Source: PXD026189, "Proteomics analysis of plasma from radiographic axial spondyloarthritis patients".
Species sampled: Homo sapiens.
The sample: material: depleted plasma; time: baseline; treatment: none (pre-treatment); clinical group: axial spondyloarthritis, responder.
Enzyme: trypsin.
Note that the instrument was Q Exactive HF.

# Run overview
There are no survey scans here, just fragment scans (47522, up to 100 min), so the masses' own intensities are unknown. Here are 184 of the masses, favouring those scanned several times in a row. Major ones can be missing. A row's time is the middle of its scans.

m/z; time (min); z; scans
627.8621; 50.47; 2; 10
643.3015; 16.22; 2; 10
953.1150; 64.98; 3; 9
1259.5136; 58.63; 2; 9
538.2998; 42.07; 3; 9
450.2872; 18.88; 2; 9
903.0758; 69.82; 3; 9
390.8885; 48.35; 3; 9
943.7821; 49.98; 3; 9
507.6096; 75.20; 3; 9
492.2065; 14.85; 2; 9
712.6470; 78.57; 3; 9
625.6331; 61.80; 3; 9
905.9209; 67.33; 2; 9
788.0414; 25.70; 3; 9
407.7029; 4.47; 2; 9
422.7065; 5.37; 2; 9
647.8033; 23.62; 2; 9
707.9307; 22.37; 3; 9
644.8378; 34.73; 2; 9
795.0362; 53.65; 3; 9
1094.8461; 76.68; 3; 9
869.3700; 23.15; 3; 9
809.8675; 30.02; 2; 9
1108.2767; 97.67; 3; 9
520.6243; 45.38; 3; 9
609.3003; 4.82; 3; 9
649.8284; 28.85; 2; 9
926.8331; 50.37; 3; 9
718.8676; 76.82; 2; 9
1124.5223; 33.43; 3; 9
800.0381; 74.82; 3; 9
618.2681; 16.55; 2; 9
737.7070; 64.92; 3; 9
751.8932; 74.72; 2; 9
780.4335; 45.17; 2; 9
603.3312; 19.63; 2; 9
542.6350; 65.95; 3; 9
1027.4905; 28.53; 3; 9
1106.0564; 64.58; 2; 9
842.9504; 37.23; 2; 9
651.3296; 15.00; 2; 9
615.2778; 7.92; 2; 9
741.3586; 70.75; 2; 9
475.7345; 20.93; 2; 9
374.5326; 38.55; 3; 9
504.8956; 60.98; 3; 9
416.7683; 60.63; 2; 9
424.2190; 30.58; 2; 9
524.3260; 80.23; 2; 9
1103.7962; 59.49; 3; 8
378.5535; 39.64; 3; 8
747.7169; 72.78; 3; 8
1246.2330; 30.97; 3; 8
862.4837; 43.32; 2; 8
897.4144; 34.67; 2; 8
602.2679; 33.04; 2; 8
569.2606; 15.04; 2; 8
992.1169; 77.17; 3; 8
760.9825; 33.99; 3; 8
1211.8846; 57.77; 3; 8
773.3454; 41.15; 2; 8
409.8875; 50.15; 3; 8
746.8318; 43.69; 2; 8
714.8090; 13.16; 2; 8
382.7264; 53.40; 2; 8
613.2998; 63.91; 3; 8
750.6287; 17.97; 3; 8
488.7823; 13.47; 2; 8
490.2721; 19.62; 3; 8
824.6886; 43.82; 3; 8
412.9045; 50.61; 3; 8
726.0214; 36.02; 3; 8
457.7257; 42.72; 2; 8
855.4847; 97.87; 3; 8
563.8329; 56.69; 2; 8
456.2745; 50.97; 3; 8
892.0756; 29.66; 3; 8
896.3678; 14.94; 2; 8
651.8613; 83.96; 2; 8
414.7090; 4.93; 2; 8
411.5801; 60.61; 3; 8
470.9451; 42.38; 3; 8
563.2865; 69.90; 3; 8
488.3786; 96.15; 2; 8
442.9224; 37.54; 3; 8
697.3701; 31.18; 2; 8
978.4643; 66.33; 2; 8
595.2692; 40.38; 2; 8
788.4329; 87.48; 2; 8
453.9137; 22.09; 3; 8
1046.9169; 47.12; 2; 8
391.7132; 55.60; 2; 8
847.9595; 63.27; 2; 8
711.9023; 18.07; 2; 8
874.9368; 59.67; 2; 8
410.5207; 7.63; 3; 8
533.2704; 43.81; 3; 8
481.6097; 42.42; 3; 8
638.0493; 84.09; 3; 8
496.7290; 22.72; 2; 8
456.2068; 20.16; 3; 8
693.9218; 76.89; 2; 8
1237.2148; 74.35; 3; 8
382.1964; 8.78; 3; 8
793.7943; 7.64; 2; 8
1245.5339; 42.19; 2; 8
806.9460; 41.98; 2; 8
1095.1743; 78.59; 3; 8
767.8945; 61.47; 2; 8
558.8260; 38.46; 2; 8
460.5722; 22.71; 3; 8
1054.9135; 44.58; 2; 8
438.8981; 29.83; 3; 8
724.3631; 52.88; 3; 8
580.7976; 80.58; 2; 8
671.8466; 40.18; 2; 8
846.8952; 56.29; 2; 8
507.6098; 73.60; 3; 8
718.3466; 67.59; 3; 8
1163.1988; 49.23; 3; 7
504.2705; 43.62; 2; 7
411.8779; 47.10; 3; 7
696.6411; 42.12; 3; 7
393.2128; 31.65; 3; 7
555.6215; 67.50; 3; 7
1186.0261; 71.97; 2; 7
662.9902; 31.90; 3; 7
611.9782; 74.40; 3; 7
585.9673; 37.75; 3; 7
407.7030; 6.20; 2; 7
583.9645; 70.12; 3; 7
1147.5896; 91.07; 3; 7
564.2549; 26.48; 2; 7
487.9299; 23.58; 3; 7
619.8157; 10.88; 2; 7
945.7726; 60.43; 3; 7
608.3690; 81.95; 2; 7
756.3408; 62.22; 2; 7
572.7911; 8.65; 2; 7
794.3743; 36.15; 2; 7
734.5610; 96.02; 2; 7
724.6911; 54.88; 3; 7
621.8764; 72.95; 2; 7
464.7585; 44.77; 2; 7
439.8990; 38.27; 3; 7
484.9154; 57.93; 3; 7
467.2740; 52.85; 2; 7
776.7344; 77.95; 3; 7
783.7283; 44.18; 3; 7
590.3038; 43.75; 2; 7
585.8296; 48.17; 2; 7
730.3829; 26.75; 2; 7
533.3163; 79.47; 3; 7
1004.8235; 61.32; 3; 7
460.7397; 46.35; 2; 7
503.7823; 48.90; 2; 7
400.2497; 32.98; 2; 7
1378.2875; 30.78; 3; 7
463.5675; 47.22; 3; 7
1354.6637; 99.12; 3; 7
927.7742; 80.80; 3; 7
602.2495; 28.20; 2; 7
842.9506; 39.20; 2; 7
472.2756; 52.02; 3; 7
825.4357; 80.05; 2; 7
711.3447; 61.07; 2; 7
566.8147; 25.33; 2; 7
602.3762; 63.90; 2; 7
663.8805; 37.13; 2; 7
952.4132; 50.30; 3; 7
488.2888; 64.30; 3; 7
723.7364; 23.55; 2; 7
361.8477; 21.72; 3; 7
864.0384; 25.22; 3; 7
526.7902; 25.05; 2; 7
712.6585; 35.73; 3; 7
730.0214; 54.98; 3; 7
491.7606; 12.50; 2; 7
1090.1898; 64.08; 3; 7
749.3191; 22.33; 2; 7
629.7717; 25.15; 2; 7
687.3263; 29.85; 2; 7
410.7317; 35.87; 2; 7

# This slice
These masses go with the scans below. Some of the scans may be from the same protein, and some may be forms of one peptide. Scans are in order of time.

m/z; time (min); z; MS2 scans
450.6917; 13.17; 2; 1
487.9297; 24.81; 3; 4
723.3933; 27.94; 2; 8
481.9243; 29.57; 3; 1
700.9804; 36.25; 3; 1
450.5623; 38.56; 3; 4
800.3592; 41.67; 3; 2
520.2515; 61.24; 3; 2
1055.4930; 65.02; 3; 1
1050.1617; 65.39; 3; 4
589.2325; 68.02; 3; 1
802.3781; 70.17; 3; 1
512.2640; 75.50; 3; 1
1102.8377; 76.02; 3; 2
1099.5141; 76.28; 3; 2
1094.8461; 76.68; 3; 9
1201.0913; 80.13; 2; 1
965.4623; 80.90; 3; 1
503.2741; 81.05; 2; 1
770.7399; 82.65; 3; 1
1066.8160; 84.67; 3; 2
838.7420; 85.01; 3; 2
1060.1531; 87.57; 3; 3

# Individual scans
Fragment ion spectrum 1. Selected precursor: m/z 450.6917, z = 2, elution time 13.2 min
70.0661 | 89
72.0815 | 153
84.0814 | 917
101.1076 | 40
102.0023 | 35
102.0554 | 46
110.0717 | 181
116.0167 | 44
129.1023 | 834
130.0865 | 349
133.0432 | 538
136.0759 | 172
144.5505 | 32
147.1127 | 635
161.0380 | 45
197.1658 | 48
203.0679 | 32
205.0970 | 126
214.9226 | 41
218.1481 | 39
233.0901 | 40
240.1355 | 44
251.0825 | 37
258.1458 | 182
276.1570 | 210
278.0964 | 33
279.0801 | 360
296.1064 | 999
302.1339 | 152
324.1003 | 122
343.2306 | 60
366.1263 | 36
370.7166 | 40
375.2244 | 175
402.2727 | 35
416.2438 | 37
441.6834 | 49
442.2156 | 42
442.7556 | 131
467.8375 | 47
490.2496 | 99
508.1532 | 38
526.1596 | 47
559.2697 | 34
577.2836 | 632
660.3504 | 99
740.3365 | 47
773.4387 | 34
Assignment: C(cam)YSDVEK (confidence 0.99)
Fragment annotation: 72.0815 = V immonium; 84.0814 = K-NH3 immonium; 101.1076 = K immonium; 102.0554 = E immonium; 129.1023 = y1-H2O; 130.0865 = y1-NH3; 133.0432 = a1; 136.0759 = Y immonium; 147.1127 = y1; 203.0679 = int(SD); 258.1458 = y2-H2O; 276.1570 = y2; 296.1064 = a2; 302.1339 = int(SDV); 324.1003 = b2; 366.1263 = int(YSD); 375.2244 = y3; 441.6834 = p-H2O++; 490.2496 = y4; 508.1532 = b4-H2O; 526.1596 = b4; 559.2697 = y5-H2O; 577.2836 = y5; 740.3365 = y6

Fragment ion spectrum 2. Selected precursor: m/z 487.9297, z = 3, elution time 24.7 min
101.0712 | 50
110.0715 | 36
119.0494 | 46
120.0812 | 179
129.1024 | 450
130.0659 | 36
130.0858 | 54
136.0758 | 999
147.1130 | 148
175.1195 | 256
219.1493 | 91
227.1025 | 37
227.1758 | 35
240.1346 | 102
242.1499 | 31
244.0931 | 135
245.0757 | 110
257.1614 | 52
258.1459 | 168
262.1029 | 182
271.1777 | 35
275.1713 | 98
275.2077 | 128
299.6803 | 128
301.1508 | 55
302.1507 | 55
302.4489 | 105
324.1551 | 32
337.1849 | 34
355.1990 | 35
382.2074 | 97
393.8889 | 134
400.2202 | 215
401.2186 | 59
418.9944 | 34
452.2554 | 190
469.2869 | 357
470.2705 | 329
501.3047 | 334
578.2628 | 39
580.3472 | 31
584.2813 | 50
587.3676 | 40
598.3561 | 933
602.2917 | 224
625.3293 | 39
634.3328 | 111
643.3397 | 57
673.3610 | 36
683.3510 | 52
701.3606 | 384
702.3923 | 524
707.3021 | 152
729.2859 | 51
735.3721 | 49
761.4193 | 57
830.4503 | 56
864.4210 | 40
Assignment: GDKVW(ox)VYPPEKK (confidence 0.90)
Fragment annotation: 129.1024 = y1-H2O; 130.0858 = y1-NH3; 136.0758 = Y immonium; 147.1130 = y1; 227.1025 = int(PE); 240.1346 = int(EK-H2O); 242.1499 = y4-H2O++; 258.1459 = int(EK); 275.2077 = y2; 299.6803 = y5++; 301.1508 = b3; 302.1507 = int(VW(ox)); 324.1551 = int(PPE); 337.1849 = int(PEK-H2O); 355.1990 = int(PEK); 382.2074 = b4-H2O; 400.2202 = b4; 401.2186 = int(VW(ox)V); 501.3047 = y4; 580.3472 = y5-H2O; 584.2813 = b5-H2O; 598.3561 = y5; 602.2917 = b5; 683.3510 = b6-H2O; 701.3606 = b6; 761.4193 = y6; 864.4210 = b7

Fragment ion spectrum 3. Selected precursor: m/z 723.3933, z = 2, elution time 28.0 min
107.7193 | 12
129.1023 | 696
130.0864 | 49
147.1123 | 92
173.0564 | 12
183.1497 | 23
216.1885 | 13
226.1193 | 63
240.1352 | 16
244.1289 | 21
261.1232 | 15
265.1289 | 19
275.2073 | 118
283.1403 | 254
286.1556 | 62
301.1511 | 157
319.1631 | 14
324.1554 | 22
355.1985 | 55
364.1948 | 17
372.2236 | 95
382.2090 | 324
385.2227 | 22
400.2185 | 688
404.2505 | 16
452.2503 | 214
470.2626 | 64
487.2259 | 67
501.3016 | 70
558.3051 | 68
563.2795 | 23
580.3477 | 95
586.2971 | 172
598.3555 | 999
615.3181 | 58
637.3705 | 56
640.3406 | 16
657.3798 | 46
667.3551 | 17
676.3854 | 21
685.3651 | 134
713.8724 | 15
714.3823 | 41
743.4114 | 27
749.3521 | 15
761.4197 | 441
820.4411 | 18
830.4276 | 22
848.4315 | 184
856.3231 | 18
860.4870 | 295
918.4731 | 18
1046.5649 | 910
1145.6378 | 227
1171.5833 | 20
Relative to scan 2, the neutral mass is about 16.00 Da lighter. Shared peaks include that scan's b3, b4, y1, y2, y4, y5 and y6. Moved by the same mass: that scan's b5 to 586.2971, b6 to 685.3651, b7 to 848.4315.
Assignment: GDKVWVYPPEKK (confidence 0.99)
Fragment annotation: 129.1023 = y1-H2O; 130.0864 = y1-NH3; 147.1123 = y1; 173.0564 = b2; 244.1289 = int(DK); 261.1232 = int(YP); 275.2073 = y2; 283.1403 = b3-H2O; 286.1556 = int(VW); 301.1511 = b3; 324.1554 = int(PPE); 355.1985 = int(PEK); 372.2236 = a4; 382.2090 = b4-H2O; 385.2227 = int(VWV); 400.2185 = b4; 404.2505 = y3; 452.2503 = int(PPEK); 501.3016 = y4; 558.3051 = a5; 580.3477 = y5-H2O; 586.2971 = b5; 598.3555 = y5; 637.3705 = y10++; 667.3551 = b6-H2O; 685.3651 = b6; 714.3823 = p-H2O++; 743.4114 = y6-H2O; 761.4197 = y6; 830.4276 = b7-H2O; 848.4315 = b7; 860.4870 = y7; 1046.5649 = y8; 1145.6378 = y9; 1171.5833 = b10

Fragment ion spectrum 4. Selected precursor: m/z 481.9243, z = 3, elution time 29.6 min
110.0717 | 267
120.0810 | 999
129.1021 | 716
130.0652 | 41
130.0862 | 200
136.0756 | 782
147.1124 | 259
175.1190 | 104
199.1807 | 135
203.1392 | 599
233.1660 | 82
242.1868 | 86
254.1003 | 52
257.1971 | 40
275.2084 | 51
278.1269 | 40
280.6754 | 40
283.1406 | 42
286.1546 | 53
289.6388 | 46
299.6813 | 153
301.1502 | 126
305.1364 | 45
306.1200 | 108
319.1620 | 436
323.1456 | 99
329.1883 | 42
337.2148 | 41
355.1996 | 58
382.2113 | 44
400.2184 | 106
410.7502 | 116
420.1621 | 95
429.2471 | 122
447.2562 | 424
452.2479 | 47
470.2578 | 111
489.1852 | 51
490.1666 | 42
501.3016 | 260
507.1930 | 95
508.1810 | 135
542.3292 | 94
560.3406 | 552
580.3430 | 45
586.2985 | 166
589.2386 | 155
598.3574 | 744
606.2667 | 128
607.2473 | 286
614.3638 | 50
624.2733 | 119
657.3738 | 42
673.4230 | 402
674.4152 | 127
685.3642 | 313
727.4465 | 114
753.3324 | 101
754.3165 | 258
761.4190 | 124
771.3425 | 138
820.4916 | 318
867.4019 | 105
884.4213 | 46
Assignment: QGHN(deam)SVFLIKGDK (confidence 0.95)
Fragment annotation: 110.0717 = H immonium; 120.0810 = F immonium; 129.1021 = y1-H2O; 130.0862 = y1-NH3; 147.1124 = y1; 242.1868 = int(IK); 254.1003 = b5-H2O++; 280.6754 = y5++; 301.1502 = y3-H2O; 305.1364 = b3-H2O; 306.1200 = b3-NH3; 319.1620 = y3; 323.1456 = b3; 337.2148 = y6++; 410.7502 = y7++; 420.1621 = b4-H2O; 429.2471 = y4-H2O; 447.2562 = y4; 507.1930 = b5-H2O; 508.1810 = b5-NH3; 542.3292 = y5-H2O; 560.3406 = y5; 606.2667 = b6-H2O; 607.2473 = b6-NH3; 624.2733 = b6; 673.4230 = y6; 753.3324 = b7-H2O; 754.3165 = b7-NH3; 771.3425 = b7; 820.4916 = y7; 867.4019 = b8-NH3; 884.4213 = b8

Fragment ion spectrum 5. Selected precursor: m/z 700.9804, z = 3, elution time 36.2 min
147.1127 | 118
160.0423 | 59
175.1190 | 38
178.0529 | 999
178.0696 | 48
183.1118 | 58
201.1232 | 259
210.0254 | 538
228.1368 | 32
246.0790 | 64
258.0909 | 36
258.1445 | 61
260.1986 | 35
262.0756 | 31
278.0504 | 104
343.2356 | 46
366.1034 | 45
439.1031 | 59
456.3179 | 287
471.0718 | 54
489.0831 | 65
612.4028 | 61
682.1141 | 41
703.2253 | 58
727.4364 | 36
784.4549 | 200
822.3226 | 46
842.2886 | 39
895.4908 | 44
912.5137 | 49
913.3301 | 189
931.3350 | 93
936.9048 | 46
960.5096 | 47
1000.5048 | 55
Assignment: EVSSC(cam)HC(cam)APC(cam)QGN(deam)GVPVLK with an M+1 precursor (confidence 0.85)
Fragment annotation: 147.1127 = y1; 201.1232 = a2; 260.1986 = y2; 456.3179 = y4; 612.4028 = y6; 727.4364 = y7; 784.4549 = y8; 842.2886 = b7-H2O; 895.4908 = y9-NH3; 912.5137 = y9; 913.3301 = b8-H2O; 931.3350 = b8

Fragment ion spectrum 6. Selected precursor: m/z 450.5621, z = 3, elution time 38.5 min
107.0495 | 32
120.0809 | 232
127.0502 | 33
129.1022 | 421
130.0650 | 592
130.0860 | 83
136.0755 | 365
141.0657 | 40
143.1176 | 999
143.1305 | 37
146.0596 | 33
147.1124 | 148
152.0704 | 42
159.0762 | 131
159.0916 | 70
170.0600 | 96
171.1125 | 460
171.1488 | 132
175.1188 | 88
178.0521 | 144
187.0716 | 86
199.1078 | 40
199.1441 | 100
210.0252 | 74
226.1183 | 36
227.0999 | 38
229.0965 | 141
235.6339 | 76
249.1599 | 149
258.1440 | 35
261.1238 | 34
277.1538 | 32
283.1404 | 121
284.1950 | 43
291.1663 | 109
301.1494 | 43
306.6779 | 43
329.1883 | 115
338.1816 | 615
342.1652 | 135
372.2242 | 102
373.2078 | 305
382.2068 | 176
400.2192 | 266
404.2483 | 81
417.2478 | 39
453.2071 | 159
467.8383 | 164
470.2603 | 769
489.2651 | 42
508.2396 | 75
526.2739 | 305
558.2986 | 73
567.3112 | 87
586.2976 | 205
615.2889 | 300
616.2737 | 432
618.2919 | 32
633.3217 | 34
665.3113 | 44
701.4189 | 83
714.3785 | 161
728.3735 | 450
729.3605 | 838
Relative to scan 3, this peptide measures about 96.11 Da lighter. The peaks in common include scan 3's b3, b4 and y1.
Assignment: GDKVW(diox)VYPPEK (confidence 0.50)
Fragment annotation: 129.1022 = y1-H2O; 130.0860 = y1-NH3; 136.0755 = Y immonium; 147.1124 = y1; 159.0916 = W immonium; 235.6339 = y4++; 258.1440 = y2-H2O; 283.1404 = b3-H2O; 301.1494 = b3; 372.2242 = a4; 373.2078 = y3; 382.2068 = b4-H2O; 400.2192 = b4; 470.2603 = y4; 618.2919 = b5; 633.3217 = y5; 714.3785 = y6-H2O

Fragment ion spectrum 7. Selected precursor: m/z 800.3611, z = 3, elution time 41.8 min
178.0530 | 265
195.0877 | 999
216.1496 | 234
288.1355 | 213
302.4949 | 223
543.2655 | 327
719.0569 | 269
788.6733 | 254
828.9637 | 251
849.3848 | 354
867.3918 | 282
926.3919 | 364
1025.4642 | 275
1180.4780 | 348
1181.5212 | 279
Assignment: GHGHRNGTGHGNSTHHGPEYMR with an M+3 precursor (confidence 0.55)
Fragment annotation: 195.0877 = b2; 926.3919 = y17++

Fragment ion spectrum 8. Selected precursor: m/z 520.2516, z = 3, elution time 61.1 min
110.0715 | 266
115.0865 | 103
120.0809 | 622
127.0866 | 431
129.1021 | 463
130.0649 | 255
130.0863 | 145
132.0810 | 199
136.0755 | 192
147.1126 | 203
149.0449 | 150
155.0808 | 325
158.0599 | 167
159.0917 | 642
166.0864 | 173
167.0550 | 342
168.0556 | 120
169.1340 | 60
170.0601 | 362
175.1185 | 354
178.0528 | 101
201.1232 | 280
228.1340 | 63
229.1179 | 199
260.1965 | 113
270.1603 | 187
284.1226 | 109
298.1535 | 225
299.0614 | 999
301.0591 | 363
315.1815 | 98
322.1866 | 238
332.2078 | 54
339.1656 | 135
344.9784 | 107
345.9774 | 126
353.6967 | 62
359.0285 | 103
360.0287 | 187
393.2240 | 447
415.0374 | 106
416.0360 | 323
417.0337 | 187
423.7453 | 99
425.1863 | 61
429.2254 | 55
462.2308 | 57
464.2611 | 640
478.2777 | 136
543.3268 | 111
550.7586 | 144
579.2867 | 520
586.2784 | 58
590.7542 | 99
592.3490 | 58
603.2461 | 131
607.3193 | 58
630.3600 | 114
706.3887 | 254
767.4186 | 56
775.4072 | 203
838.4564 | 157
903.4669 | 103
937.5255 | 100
Assignment: WKNFPSPVDAAFR, carrying an aluminium ion in place of three protons (+23.958 Da) at an undetermined site (confidence 0.90)
Fragment annotation: 120.0809 = F immonium; 159.0917 = W immonium; 175.1185 = y1; 298.1535 = b2-NH3; 315.1815 = b2; 322.1866 = y2; 393.2240 = y3; 429.2254 = b3; 464.2611 = y4; 603.2461 = y5

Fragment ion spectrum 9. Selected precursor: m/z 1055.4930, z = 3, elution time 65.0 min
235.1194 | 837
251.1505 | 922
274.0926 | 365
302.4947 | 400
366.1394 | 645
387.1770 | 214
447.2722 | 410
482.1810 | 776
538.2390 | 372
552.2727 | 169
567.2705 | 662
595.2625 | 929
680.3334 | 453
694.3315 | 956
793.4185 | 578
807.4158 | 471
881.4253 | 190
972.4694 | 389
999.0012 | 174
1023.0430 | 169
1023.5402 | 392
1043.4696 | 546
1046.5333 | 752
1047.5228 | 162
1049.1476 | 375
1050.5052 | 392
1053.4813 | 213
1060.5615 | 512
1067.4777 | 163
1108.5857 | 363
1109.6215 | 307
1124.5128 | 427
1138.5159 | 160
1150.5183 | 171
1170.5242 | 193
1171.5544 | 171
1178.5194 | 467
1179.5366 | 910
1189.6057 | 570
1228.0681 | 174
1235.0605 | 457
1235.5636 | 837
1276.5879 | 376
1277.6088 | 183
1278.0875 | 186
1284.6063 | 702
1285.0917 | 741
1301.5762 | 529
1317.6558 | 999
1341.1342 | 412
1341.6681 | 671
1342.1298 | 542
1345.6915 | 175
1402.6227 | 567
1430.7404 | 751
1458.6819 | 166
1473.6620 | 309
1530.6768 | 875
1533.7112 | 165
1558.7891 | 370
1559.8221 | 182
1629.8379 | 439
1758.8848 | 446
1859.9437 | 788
Assignment: C(cam)SPHLVLSALTSDNH(ox)GATYAFSGTHYWR (confidence 0.30)
Fragment annotation: 447.2722 = int(PHLV); 482.1810 = b4; 567.2705 = a5; 595.2625 = b5; 694.3315 = b6; 807.4158 = b7; 1053.4813 = y8; 1060.5615 = b10-H2O; 1124.5128 = y9; 1170.5242 = y21-H2O++; 1179.5366 = y21++; 1276.5879 = y23-H2O++; 1342.1298 = y24++; 1402.6227 = b26++

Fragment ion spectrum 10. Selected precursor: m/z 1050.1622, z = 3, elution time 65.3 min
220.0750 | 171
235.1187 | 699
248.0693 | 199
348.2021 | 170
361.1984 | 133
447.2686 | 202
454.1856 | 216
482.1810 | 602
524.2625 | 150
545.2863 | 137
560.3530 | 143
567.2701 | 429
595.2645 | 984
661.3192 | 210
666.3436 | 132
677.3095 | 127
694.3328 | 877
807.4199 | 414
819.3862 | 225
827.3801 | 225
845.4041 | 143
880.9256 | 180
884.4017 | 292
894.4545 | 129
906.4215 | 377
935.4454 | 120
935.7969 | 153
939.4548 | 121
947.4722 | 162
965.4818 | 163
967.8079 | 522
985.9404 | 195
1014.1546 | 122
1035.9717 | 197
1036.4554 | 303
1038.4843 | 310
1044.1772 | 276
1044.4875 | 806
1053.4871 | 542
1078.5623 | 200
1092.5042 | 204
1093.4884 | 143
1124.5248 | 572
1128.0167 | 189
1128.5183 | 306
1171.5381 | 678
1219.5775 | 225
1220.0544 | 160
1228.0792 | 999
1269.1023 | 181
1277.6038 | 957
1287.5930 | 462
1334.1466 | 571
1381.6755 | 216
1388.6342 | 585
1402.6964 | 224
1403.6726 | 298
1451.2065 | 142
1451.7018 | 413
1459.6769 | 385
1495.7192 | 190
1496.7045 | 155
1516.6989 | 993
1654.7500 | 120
Assignment: C(cam)SPHLVLSALTSDNHGATYAFSGTHYWR (confidence 0.99)
Fragment annotation: 220.0750 = a2; 235.1187 = int(PH); 248.0693 = b2; 348.2021 = int(PHL); 361.1984 = y2; 447.2686 = int(PHLV); 454.1856 = a4; 482.1810 = b4; 524.2625 = y3; 560.3530 = int(PHLVL); 567.2701 = a5; 595.2645 = b5; 661.3192 = y4; 666.3436 = a6; 694.3328 = b6; 807.4199 = b7; 819.3862 = y6; 827.3801 = y14++; 845.4041 = b16++; 880.9256 = b17++; 884.4017 = y15++; 894.4545 = b8; 906.4215 = y7; 947.4722 = b9-H2O; 965.4818 = b9; 967.8079 = y26+++; 1036.4554 = y8-NH3; 1044.4875 = p-NH3+++; 1053.4871 = y8; 1078.5623 = b10; 1092.5042 = y19++; 1124.5248 = y9; 1128.0167 = y20++; 1128.5183 = y20++ M+1; 1171.5381 = y21++; 1219.5775 = y22-NH3++; 1228.0792 = y22++; 1269.1023 = y23-NH3++; 1277.6038 = y23++; 1287.5930 = y10; 1334.1466 = y24++; 1381.6755 = b13; 1388.6342 = y11; 1402.6964 = y25++; 1451.2065 = y26++; 1451.7018 = y26++ M+1; 1459.6769 = y12; 1495.7192 = b14; 1516.6989 = y13

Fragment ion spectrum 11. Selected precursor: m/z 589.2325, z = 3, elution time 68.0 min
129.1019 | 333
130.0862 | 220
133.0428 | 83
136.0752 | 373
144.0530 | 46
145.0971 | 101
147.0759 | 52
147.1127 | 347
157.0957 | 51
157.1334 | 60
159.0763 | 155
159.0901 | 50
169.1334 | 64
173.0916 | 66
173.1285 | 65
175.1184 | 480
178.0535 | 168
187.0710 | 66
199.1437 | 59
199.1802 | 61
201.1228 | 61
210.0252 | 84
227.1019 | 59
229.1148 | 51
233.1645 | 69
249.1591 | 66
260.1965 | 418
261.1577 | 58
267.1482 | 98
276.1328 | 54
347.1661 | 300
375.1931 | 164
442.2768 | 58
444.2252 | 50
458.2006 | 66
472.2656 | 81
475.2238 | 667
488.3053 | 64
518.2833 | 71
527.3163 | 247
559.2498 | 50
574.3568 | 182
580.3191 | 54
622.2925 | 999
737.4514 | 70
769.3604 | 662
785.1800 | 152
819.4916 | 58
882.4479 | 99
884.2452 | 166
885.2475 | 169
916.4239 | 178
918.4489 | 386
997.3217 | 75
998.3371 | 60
Assignment: GEC(cam)QAEGVLFFQGDR plus an iron(III) ion in place of three protons (+52.911 Da), site not determined (confidence 0.90)
Fragment annotation: 129.1019 = int(GV-CO); 133.0428 = C(cam) immonium; 157.0957 = int(GV); 159.0763 = a2; 175.1184 = y1; 187.0710 = b2; 233.1645 = int(LF-CO); 261.1577 = int(LF); 276.1328 = int(FQ); 347.1661 = y3; 458.2006 = y4-NH3; 475.2238 = y4; 622.2925 = y5; 769.3604 = y6; 882.4479 = y7; 884.2452 = b8; 885.2475 = b8 M+1; 997.3217 = b9

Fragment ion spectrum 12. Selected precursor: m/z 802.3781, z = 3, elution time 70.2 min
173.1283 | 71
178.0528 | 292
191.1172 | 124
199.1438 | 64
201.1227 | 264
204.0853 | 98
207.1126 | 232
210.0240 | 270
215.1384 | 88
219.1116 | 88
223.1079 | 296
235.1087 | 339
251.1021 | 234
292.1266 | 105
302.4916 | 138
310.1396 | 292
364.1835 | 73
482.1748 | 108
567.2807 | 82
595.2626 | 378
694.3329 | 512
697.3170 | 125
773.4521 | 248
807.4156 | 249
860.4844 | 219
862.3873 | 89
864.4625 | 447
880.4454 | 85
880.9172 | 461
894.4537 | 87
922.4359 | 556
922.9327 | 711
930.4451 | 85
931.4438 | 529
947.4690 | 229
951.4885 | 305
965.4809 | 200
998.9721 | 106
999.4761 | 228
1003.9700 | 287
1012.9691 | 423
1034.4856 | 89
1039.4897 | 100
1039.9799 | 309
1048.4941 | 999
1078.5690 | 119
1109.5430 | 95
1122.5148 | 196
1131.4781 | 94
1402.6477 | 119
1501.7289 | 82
Relative to scan 10, this peptide measures about 743.35 Da lighter. Recurring here: that scan's b4, b5, b6, b7, b8, b9, b10 and b17++. Moved by the same mass: that scan's y8 to 310.1396 (y3 here).
Assignment: C(cam)SPHLVLSALTSDNHGATYAFSG (confidence 0.99)
Fragment annotation: 173.1283 = int(LS-CO); 191.1172 = int(AF-CO); 201.1227 = int(LS); 207.1126 = int(YA-CO); 215.1384 = int(LT); 219.1116 = int(AF); 235.1087 = int(YA); 292.1266 = y3-H2O; 310.1396 = y3; 482.1748 = b4; 595.2626 = b5; 694.3329 = b6; 807.4156 = b7; 880.9172 = b17++; 894.4537 = b8; 922.4359 = b18-H2O++; 922.9327 = b18-NH3++; 931.4438 = b18++; 947.4690 = b9-H2O; 965.4809 = b9; 1003.9700 = b19-H2O++; 1012.9691 = b19++; 1039.4897 = b20-H2O++; 1039.9799 = b20-NH3++; 1048.4941 = b20++; 1078.5690 = b10

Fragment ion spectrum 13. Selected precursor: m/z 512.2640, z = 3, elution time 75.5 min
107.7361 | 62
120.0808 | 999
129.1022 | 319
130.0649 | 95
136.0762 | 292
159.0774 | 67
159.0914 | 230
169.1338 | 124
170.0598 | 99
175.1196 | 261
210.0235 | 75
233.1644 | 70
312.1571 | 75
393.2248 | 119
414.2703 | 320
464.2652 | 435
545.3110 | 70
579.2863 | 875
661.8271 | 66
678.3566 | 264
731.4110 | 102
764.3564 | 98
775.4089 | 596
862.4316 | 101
Against scan 8, the neutral mass is about 23.96 Da lighter. Recurring here: that scan's y1, y3 and y4. Shifted by that mass: that scan's y5 to 579.2863.
Assignment: WKNFPSPVDAAFR (confidence 0.99)
Fragment annotation: 120.0808 = F immonium; 159.0914 = W immonium; 175.1196 = y1; 312.1571 = int(PVD); 393.2248 = y3; 464.2652 = y4; 579.2863 = y5; 678.3566 = y6; 775.4089 = y7; 862.4316 = y8

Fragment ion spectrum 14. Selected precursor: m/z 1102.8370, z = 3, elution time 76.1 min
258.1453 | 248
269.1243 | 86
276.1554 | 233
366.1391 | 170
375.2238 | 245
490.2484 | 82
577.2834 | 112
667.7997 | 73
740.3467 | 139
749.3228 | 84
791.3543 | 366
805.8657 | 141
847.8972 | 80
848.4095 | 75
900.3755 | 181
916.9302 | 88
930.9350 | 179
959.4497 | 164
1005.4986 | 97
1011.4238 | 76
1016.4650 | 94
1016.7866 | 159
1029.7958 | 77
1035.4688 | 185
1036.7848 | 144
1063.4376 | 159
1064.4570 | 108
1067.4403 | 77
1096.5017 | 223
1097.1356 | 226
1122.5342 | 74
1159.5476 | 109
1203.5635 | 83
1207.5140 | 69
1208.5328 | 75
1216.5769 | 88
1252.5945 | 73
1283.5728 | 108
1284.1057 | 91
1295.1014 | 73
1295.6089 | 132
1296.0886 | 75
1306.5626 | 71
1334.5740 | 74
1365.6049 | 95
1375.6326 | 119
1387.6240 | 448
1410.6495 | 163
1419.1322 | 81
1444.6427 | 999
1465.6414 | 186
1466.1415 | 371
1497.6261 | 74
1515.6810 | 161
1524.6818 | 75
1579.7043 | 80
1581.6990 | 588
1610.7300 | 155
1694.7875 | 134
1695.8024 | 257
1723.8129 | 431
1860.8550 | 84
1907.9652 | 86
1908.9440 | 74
Assignment: unidentified

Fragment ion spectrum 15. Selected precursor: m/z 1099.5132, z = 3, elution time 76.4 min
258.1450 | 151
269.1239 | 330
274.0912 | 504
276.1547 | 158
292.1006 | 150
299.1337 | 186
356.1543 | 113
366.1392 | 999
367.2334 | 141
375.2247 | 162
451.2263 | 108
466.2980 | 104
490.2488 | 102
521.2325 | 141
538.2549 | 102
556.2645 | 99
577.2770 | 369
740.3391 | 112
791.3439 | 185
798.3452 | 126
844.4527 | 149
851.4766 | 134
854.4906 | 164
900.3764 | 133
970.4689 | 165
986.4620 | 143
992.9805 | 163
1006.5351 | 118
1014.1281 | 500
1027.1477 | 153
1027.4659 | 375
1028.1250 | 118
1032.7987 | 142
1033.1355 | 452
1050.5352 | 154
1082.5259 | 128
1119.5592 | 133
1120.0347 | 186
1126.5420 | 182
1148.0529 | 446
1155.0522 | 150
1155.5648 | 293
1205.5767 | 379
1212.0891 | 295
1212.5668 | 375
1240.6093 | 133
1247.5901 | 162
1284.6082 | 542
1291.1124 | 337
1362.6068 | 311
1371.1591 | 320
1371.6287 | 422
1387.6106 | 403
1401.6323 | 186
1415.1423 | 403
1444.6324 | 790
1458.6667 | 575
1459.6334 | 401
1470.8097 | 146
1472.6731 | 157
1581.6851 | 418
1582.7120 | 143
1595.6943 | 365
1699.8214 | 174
Relative to scan 1, the neutral mass is about 2396.15 Da heavier. The peaks in common include that scan's y2, y3, y4, y5 and y6.
Assignment: SLGPNSC(cam)SANGPGLYLIHGPNLYC(pam)YSDVEK (confidence 0.70)
Fragment annotation: 258.1450 = b3; 269.1239 = int(GPN); 276.1547 = y2; 299.1337 = int(PNS); 356.1543 = int(GPNS); 375.2247 = y3; 451.2263 = b5-H2O; 490.2488 = y4; 538.2549 = b6-H2O; 556.2645 = b6; 577.2770 = y5; 740.3391 = y6; 992.9805 = y16++; 1126.5420 = y19++; 1155.0522 = y20++; 1212.0891 = y21++; 1247.5901 = y22++; 1291.1124 = y23++; 1362.6068 = y24-NH3++; 1371.1591 = y24++; 1401.6323 = y11; 1458.6667 = y12; 1595.6943 = y13

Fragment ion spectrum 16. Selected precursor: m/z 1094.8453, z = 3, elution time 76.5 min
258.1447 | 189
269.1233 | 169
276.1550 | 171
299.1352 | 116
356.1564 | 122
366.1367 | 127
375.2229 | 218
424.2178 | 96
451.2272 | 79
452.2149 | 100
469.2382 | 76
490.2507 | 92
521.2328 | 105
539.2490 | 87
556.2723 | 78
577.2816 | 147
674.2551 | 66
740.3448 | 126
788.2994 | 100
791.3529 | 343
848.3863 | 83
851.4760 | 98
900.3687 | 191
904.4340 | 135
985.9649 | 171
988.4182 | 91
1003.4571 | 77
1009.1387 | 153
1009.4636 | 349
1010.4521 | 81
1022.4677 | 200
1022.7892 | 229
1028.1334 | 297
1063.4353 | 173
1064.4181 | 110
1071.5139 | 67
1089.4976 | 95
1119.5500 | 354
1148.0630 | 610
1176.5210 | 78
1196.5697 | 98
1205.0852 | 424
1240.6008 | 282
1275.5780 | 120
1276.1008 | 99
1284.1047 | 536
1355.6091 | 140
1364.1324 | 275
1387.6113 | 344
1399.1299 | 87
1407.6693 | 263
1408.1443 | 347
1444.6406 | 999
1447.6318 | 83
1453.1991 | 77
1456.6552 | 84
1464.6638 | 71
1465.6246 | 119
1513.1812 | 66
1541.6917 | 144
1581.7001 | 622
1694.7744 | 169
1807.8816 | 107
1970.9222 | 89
Against scan 1, the neutral mass is about 2382.15 Da heavier. Shared peaks include that scan's y2, y3, y4, y5 and y6.
Assignment: SLGPNSC(cam)SANGPGLYLIHGPNLYC(cam)YSDVEK (confidence 0.99)
Fragment annotation: 258.1447 = b3; 269.1233 = int(GPN); 276.1550 = y2; 299.1352 = int(PNS); 356.1564 = int(GPNS); 375.2229 = y3; 451.2272 = b5-H2O; 452.2149 = b5-NH3; 469.2382 = b5; 490.2507 = y4; 539.2490 = b6-NH3; 556.2723 = b6; 577.2816 = y5; 740.3448 = y6; 791.3529 = y13++; 900.3687 = y7; 904.4340 = y15++; 985.9649 = y16++; 988.4182 = b10; 1028.1334 = y28+++; 1063.4353 = y8; 1119.5500 = y19++; 1148.0630 = y20++; 1176.5210 = y9; 1196.5697 = y21-NH3++; 1205.0852 = y21++; 1240.6008 = y22++; 1275.5780 = y23-NH3++; 1284.1047 = y23++; 1355.6091 = y24-NH3++; 1364.1324 = y24++; 1387.6113 = y11; 1399.1299 = y25-NH3++; 1407.6693 = y25++; 1444.6406 = y12; 1464.6638 = y26++; 1513.1812 = y27++; 1541.6917 = y28++; 1581.7001 = y13; 1694.7744 = y14; 1807.8816 = y15; 1970.9222 = y16

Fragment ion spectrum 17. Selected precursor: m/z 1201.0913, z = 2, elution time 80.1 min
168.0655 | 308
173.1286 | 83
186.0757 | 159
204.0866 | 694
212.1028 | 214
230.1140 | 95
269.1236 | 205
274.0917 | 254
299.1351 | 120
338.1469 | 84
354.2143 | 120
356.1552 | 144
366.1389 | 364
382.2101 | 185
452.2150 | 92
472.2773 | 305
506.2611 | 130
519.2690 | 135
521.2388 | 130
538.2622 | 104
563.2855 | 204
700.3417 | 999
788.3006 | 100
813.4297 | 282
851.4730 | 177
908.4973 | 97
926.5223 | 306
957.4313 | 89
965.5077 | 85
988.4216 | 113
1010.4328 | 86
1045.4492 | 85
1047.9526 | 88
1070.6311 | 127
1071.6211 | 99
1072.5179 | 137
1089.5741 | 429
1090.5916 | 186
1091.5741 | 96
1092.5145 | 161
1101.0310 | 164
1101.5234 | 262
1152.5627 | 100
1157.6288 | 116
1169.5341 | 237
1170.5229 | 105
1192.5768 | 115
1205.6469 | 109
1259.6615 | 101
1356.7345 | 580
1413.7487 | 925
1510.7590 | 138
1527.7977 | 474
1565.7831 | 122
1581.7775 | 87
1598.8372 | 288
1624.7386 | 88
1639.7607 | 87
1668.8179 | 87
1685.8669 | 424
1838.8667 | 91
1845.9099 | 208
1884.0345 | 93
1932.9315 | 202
Against scan 16, this peptide measures about 881.35 Da lighter. Shared peaks include scan 16's b10. Shifted by that mass: scan 16's y11 to 506.2611 (y4 here), y12 to 563.2855 (y5 here), y13 to 700.3417 (y6 here), y14 to 813.4297 (y7 here), y15 to 926.5223 (y8 here).
Assignment: SLGPNSC(cam)SANGPGLYLIHGPNLY (confidence 0.99)
Fragment annotation: 173.1286 = a2; 212.1028 = int(PN); 269.1236 = int(GPN); 299.1351 = int(PNS); 356.1552 = int(GPNS); 382.2101 = int(LGPN); 452.2150 = b5-NH3; 506.2611 = y4; 538.2622 = b6-H2O; 563.2855 = y5; 700.3417 = y6; 813.4297 = y7; 926.5223 = y8; 988.4216 = b10; 1045.4492 = b11; 1072.5179 = y20++; 1089.5741 = y9; 1092.5145 = y21-NH3++; 1101.0310 = y21++; 1101.5234 = y21++ M+1; 1192.5768 = p-NH3++; 1356.7345 = y12; 1413.7487 = y13; 1510.7590 = y14-NH3; 1527.7977 = y14; 1598.8372 = y15; 1685.8669 = y16; 1838.8667 = b18; 1845.9099 = y17; 1932.9315 = y18

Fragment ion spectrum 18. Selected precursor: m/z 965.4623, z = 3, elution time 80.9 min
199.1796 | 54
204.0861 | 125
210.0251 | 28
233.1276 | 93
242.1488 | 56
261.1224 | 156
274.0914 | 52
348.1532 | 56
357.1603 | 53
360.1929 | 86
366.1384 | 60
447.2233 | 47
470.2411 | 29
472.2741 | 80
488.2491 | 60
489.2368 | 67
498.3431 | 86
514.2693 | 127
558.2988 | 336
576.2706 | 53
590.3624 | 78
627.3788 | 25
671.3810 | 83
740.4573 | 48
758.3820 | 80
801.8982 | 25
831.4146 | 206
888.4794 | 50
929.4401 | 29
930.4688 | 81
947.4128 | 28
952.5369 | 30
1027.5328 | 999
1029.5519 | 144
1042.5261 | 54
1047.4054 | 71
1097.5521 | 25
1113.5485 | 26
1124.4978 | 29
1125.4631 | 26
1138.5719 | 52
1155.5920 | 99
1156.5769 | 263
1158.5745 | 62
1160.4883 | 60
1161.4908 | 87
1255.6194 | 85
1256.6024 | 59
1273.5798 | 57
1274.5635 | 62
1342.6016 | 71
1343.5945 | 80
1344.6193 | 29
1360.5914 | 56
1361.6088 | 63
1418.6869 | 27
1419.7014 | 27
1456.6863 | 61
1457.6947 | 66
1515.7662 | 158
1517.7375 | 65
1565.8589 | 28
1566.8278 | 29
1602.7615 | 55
Assignment: NPEIKIDETGSTPGYEGEGEGDKNISR with an M+2 precursor (confidence 0.30); else GLTC(cam)EGDKTIVGSITNTNFGIC(cam)HDAGR with an M+1 precursor (confidence 0.15)
More than one peptide fits the precursor and some of the fragments.
Fragment annotation under the best match: 470.2411 = b8++; 488.2491 = y9++; 801.8982 = b15++; 1097.5521 = b10; 1273.5798 = y12-NH3; 1602.7615 = b15

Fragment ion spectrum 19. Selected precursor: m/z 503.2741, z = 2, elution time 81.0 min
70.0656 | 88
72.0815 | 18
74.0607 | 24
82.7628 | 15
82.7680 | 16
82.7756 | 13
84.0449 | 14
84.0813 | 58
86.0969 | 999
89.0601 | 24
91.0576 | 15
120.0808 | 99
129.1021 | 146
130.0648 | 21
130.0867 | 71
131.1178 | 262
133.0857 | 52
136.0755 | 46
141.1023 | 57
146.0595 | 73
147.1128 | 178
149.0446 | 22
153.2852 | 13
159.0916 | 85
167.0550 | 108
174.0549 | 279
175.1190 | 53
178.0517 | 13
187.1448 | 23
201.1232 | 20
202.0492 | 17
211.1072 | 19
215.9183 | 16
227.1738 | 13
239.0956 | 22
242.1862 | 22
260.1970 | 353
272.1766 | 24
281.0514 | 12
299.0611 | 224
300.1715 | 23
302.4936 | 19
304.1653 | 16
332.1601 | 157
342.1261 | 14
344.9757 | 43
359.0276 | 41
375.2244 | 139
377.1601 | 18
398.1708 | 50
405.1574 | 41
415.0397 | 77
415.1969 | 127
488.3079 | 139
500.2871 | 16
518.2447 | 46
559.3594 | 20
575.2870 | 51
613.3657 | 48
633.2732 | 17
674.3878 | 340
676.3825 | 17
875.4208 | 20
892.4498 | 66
Assignment: LW(diox)WLDLK (confidence 0.90)
Fragment annotation: 84.0813 = K-NH3 immonium; 86.0969 = L/I immonium; 129.1021 = y1-H2O; 130.0867 = y1-NH3; 147.1128 = y1; 159.0916 = W immonium; 242.1862 = y2-H2O; 260.1970 = y2; 272.1766 = int(WL-CO); 300.1715 = int(WL); 304.1653 = a2; 332.1601 = b2; 375.2244 = y3; 377.1601 = int(W(diox)W-CO); 405.1574 = int(W(diox)W); 415.1969 = int(WLD); 488.3079 = y4; 518.2447 = b3; 674.3878 = y5; 892.4498 = y6

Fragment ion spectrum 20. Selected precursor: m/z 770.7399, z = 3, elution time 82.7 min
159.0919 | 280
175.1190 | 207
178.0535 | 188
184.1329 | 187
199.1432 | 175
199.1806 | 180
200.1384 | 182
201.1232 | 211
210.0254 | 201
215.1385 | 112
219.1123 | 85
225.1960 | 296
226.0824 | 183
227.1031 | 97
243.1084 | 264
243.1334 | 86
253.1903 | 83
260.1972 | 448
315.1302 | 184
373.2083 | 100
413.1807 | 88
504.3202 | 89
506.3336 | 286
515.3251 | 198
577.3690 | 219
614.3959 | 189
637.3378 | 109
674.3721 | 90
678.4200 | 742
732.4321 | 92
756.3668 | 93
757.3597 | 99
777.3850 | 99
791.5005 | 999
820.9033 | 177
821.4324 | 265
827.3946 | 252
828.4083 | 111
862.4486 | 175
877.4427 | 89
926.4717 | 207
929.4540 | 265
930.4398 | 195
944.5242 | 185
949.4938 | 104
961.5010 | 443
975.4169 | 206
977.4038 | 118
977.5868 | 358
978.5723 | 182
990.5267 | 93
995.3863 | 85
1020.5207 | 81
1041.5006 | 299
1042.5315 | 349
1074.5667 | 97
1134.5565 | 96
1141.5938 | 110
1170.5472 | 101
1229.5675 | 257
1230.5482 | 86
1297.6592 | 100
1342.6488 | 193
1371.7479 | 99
Assignment: KYEQEVALRATAENEFVALK with an M+1 precursor (confidence 0.50); else KYEQEVALRATAEN(deam)EFVALK (confidence 0.10)
The extra dalton could be deamidation or an isotope peak.
Fragment annotation under the best match: 260.1972 = y2; 577.3690 = y5; 777.3850 = b6; 949.4938 = y8; 961.5010 = b8; 1020.5207 = y9

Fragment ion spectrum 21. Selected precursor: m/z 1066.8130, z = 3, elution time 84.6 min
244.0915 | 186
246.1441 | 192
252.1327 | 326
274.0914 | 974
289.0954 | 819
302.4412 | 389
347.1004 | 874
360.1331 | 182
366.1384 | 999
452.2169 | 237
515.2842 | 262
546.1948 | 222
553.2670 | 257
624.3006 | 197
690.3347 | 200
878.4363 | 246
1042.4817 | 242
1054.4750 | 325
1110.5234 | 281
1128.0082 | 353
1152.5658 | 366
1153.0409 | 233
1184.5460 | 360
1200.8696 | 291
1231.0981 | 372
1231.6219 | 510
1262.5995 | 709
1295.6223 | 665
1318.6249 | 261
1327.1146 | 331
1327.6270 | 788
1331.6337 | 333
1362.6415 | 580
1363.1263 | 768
Assignment: GEC(cam)QAEGVLFFQGDREWFW(kyn)DLATGTM(ox)K (confidence 0.35)
Fragment annotation: 347.1004 = b3; 360.1331 = int(C(cam)QA); 452.2169 = y4; 546.1948 = b5; 553.2670 = y5; 624.3006 = y6; 1042.4817 = y9; 1054.4750 = y17++; 1128.0082 = y18++; 1184.5460 = y19++; 1262.5995 = y21++; 1327.1146 = y22++; 1327.6270 = y22++ M+1; 1362.6415 = y23++

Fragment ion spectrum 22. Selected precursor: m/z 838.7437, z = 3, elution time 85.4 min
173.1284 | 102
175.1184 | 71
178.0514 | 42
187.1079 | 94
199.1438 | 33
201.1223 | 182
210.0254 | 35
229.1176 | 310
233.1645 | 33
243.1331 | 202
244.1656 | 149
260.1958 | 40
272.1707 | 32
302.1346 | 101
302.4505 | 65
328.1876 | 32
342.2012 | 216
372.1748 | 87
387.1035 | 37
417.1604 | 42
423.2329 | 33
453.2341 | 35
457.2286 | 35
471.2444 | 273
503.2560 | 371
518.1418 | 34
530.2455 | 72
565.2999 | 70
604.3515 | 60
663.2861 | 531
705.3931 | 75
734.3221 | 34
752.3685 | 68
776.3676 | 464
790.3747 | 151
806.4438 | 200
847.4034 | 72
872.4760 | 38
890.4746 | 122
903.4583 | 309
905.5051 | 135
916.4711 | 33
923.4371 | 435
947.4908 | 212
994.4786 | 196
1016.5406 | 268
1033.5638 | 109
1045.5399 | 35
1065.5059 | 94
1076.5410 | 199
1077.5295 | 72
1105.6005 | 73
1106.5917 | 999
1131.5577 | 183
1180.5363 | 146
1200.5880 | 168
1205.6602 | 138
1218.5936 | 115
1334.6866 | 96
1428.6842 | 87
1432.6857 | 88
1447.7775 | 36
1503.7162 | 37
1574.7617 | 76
Assignment: EVGTP(ox)HGIILDSVDAAFIC(cam)PGSSR (confidence 0.20); else EVGTPH(ox)GIILDSVDAAFIC(cam)PGSSR (confidence 0.10)
The peaks do not settle the modification site.
Fragment annotation under the best match: 175.1184 = y1; 201.1223 = a2; 229.1176 = b2; 302.1346 = int(DSV); 342.2012 = int(ILD); 417.1604 = int(DSVD); 503.2560 = y5; 663.2861 = y6; 776.3676 = y7; 923.4371 = y8; 994.4786 = y9; 1033.5638 = b10; 1065.5059 = y10; 1180.5363 = y11; 1334.6866 = b13

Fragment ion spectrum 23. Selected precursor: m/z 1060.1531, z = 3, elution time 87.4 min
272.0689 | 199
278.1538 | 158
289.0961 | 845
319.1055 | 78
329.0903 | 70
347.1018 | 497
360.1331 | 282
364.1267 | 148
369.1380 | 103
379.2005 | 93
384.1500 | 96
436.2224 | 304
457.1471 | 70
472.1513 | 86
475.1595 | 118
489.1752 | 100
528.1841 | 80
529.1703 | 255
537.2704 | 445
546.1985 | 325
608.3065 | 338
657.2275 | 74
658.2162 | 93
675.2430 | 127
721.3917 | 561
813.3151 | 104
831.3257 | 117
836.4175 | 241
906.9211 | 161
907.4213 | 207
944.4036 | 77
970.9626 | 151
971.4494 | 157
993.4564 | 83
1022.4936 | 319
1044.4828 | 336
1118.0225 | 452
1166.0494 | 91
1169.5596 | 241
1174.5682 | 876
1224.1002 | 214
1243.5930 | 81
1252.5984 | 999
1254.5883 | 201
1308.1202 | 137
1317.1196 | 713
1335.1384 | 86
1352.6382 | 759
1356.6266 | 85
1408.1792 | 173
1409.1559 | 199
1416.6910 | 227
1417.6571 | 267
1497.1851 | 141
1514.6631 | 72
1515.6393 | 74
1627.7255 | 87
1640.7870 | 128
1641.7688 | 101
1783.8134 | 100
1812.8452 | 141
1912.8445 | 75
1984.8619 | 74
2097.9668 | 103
Assignment: GEC(cam)QAEGVLFFQGDREWFWDLATGTMK (confidence 0.99)
Fragment annotation: 278.1538 = y2; 289.0961 = int(C(cam)Q); 319.1055 = a3; 329.0903 = b3-H2O; 347.1018 = b3; 360.1331 = int(C(cam)QA); 379.2005 = y3; 436.2224 = y4; 457.1471 = b4-H2O; 475.1595 = b4; 489.1752 = int(EC(cam)QA); 528.1841 = b5-H2O; 529.1703 = b5-NH3; 537.2704 = y5; 546.1985 = b5; 608.3065 = y6; 657.2275 = b6-H2O; 658.2162 = b6-NH3; 675.2430 = b6; 721.3917 = y7; 813.3151 = b8-H2O; 831.3257 = b8; 836.4175 = y8; 906.9211 = y15++; 907.4213 = y15++ M+1; 944.4036 = b9; 970.9626 = y16++; 1022.4936 = y9; 1044.4828 = y17++; 1118.0225 = y18++; 1166.0494 = y19-NH3++; 1169.5596 = y10; 1174.5682 = y19++; 1224.1002 = y20++; 1243.5930 = y21-H2O++; 1252.5984 = y21++; 1308.1202 = y22-H2O++; 1317.1196 = y22++; 1352.6382 = y23++; 1408.1792 = y24-NH3++; 1416.6910 = y24++; 1640.7870 = y13; 1812.8452 = y15

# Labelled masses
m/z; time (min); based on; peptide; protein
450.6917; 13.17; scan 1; C(cam)YSDVEK; HPX
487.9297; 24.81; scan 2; GDKVW(ox)VYPPEKK; HPX
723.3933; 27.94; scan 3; GDKVWVYPPEKK; HPX
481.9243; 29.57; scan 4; QGHN(deam)SVFLIKGDK; HPX
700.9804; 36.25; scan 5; EVSSC(cam)HC(cam)APC(cam)QGN(deam)GVPVLK with an M+1 precursor; C8B
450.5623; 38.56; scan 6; GDKVW(diox)VYPPEK (uncertain); HPX, if the peptide is right
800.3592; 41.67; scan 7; GHGHRNGTGHGNSTHHGPEYMR with an M+3 precursor (uncertain); HPX, if the peptide is right
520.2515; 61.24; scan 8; WKNFPSPVDAAFR and an aluminium ion in place of three protons (+23.958 Da), position not fixed by the fragments; HPX
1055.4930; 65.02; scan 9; C(cam)SPHLVLSALTSDNH(ox)GATYAFSGTHYWR (only a guess); HPX, if the peptide is right
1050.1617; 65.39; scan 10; C(cam)SPHLVLSALTSDNHGATYAFSGTHYWR; HPX
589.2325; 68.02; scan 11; GEC(cam)QAEGVLFFQGDR + an iron(III) ion in place of three protons (+52.911 Da) (site open); HPX
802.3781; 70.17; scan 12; C(cam)SPHLVLSALTSDNHGATYAFSG; HPX
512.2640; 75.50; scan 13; WKNFPSPVDAAFR; HPX
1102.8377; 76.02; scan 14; not assigned; -
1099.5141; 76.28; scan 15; SLGPNSC(cam)SANGPGLYLIHGPNLYC(pam)YSDVEK (uncertain); HPX, if the peptide is right
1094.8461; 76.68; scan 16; SLGPNSC(cam)SANGPGLYLIHGPNLYC(cam)YSDVEK; HPX
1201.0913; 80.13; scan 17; SLGPNSC(cam)SANGPGLYLIHGPNLY; HPX
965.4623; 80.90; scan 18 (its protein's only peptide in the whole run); NPEIKIDETGSTPGYEGEGEGDKNISR with an M+2 precursor (only a guess); NRP1, if the peptide is right (rests on one peptide)
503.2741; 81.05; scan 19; LW(diox)WLDLK; HPX
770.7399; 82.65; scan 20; KYEQEVALRATAENEFVALK with an M+1 precursor (uncertain); -
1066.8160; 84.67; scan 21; GEC(cam)QAEGVLFFQGDREWFW(kyn)DLATGTM(ox)K (only a guess); HPX, if the peptide is right
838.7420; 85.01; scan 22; EVGTP(ox)HGIILDSVDAAFIC(cam)PGSSR (only a guess); HPX, if the peptide is right
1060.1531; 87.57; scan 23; GEC(cam)QAEGVLFFQGDREWFWDLATGTMK; HPX

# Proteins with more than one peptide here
- Scans 1, 2, 3, 4, 8, 10, 11, 12, 13, 16, 17, 19 and 23: 11 peptides of Hemopexin (HPX, P02790). These scans cover residues 90-124, 152-178, 257-284, 380-386 and 412-441 of its 462 residues. Scans 6, 7, 9, 15, 21 and 22 may belong here too.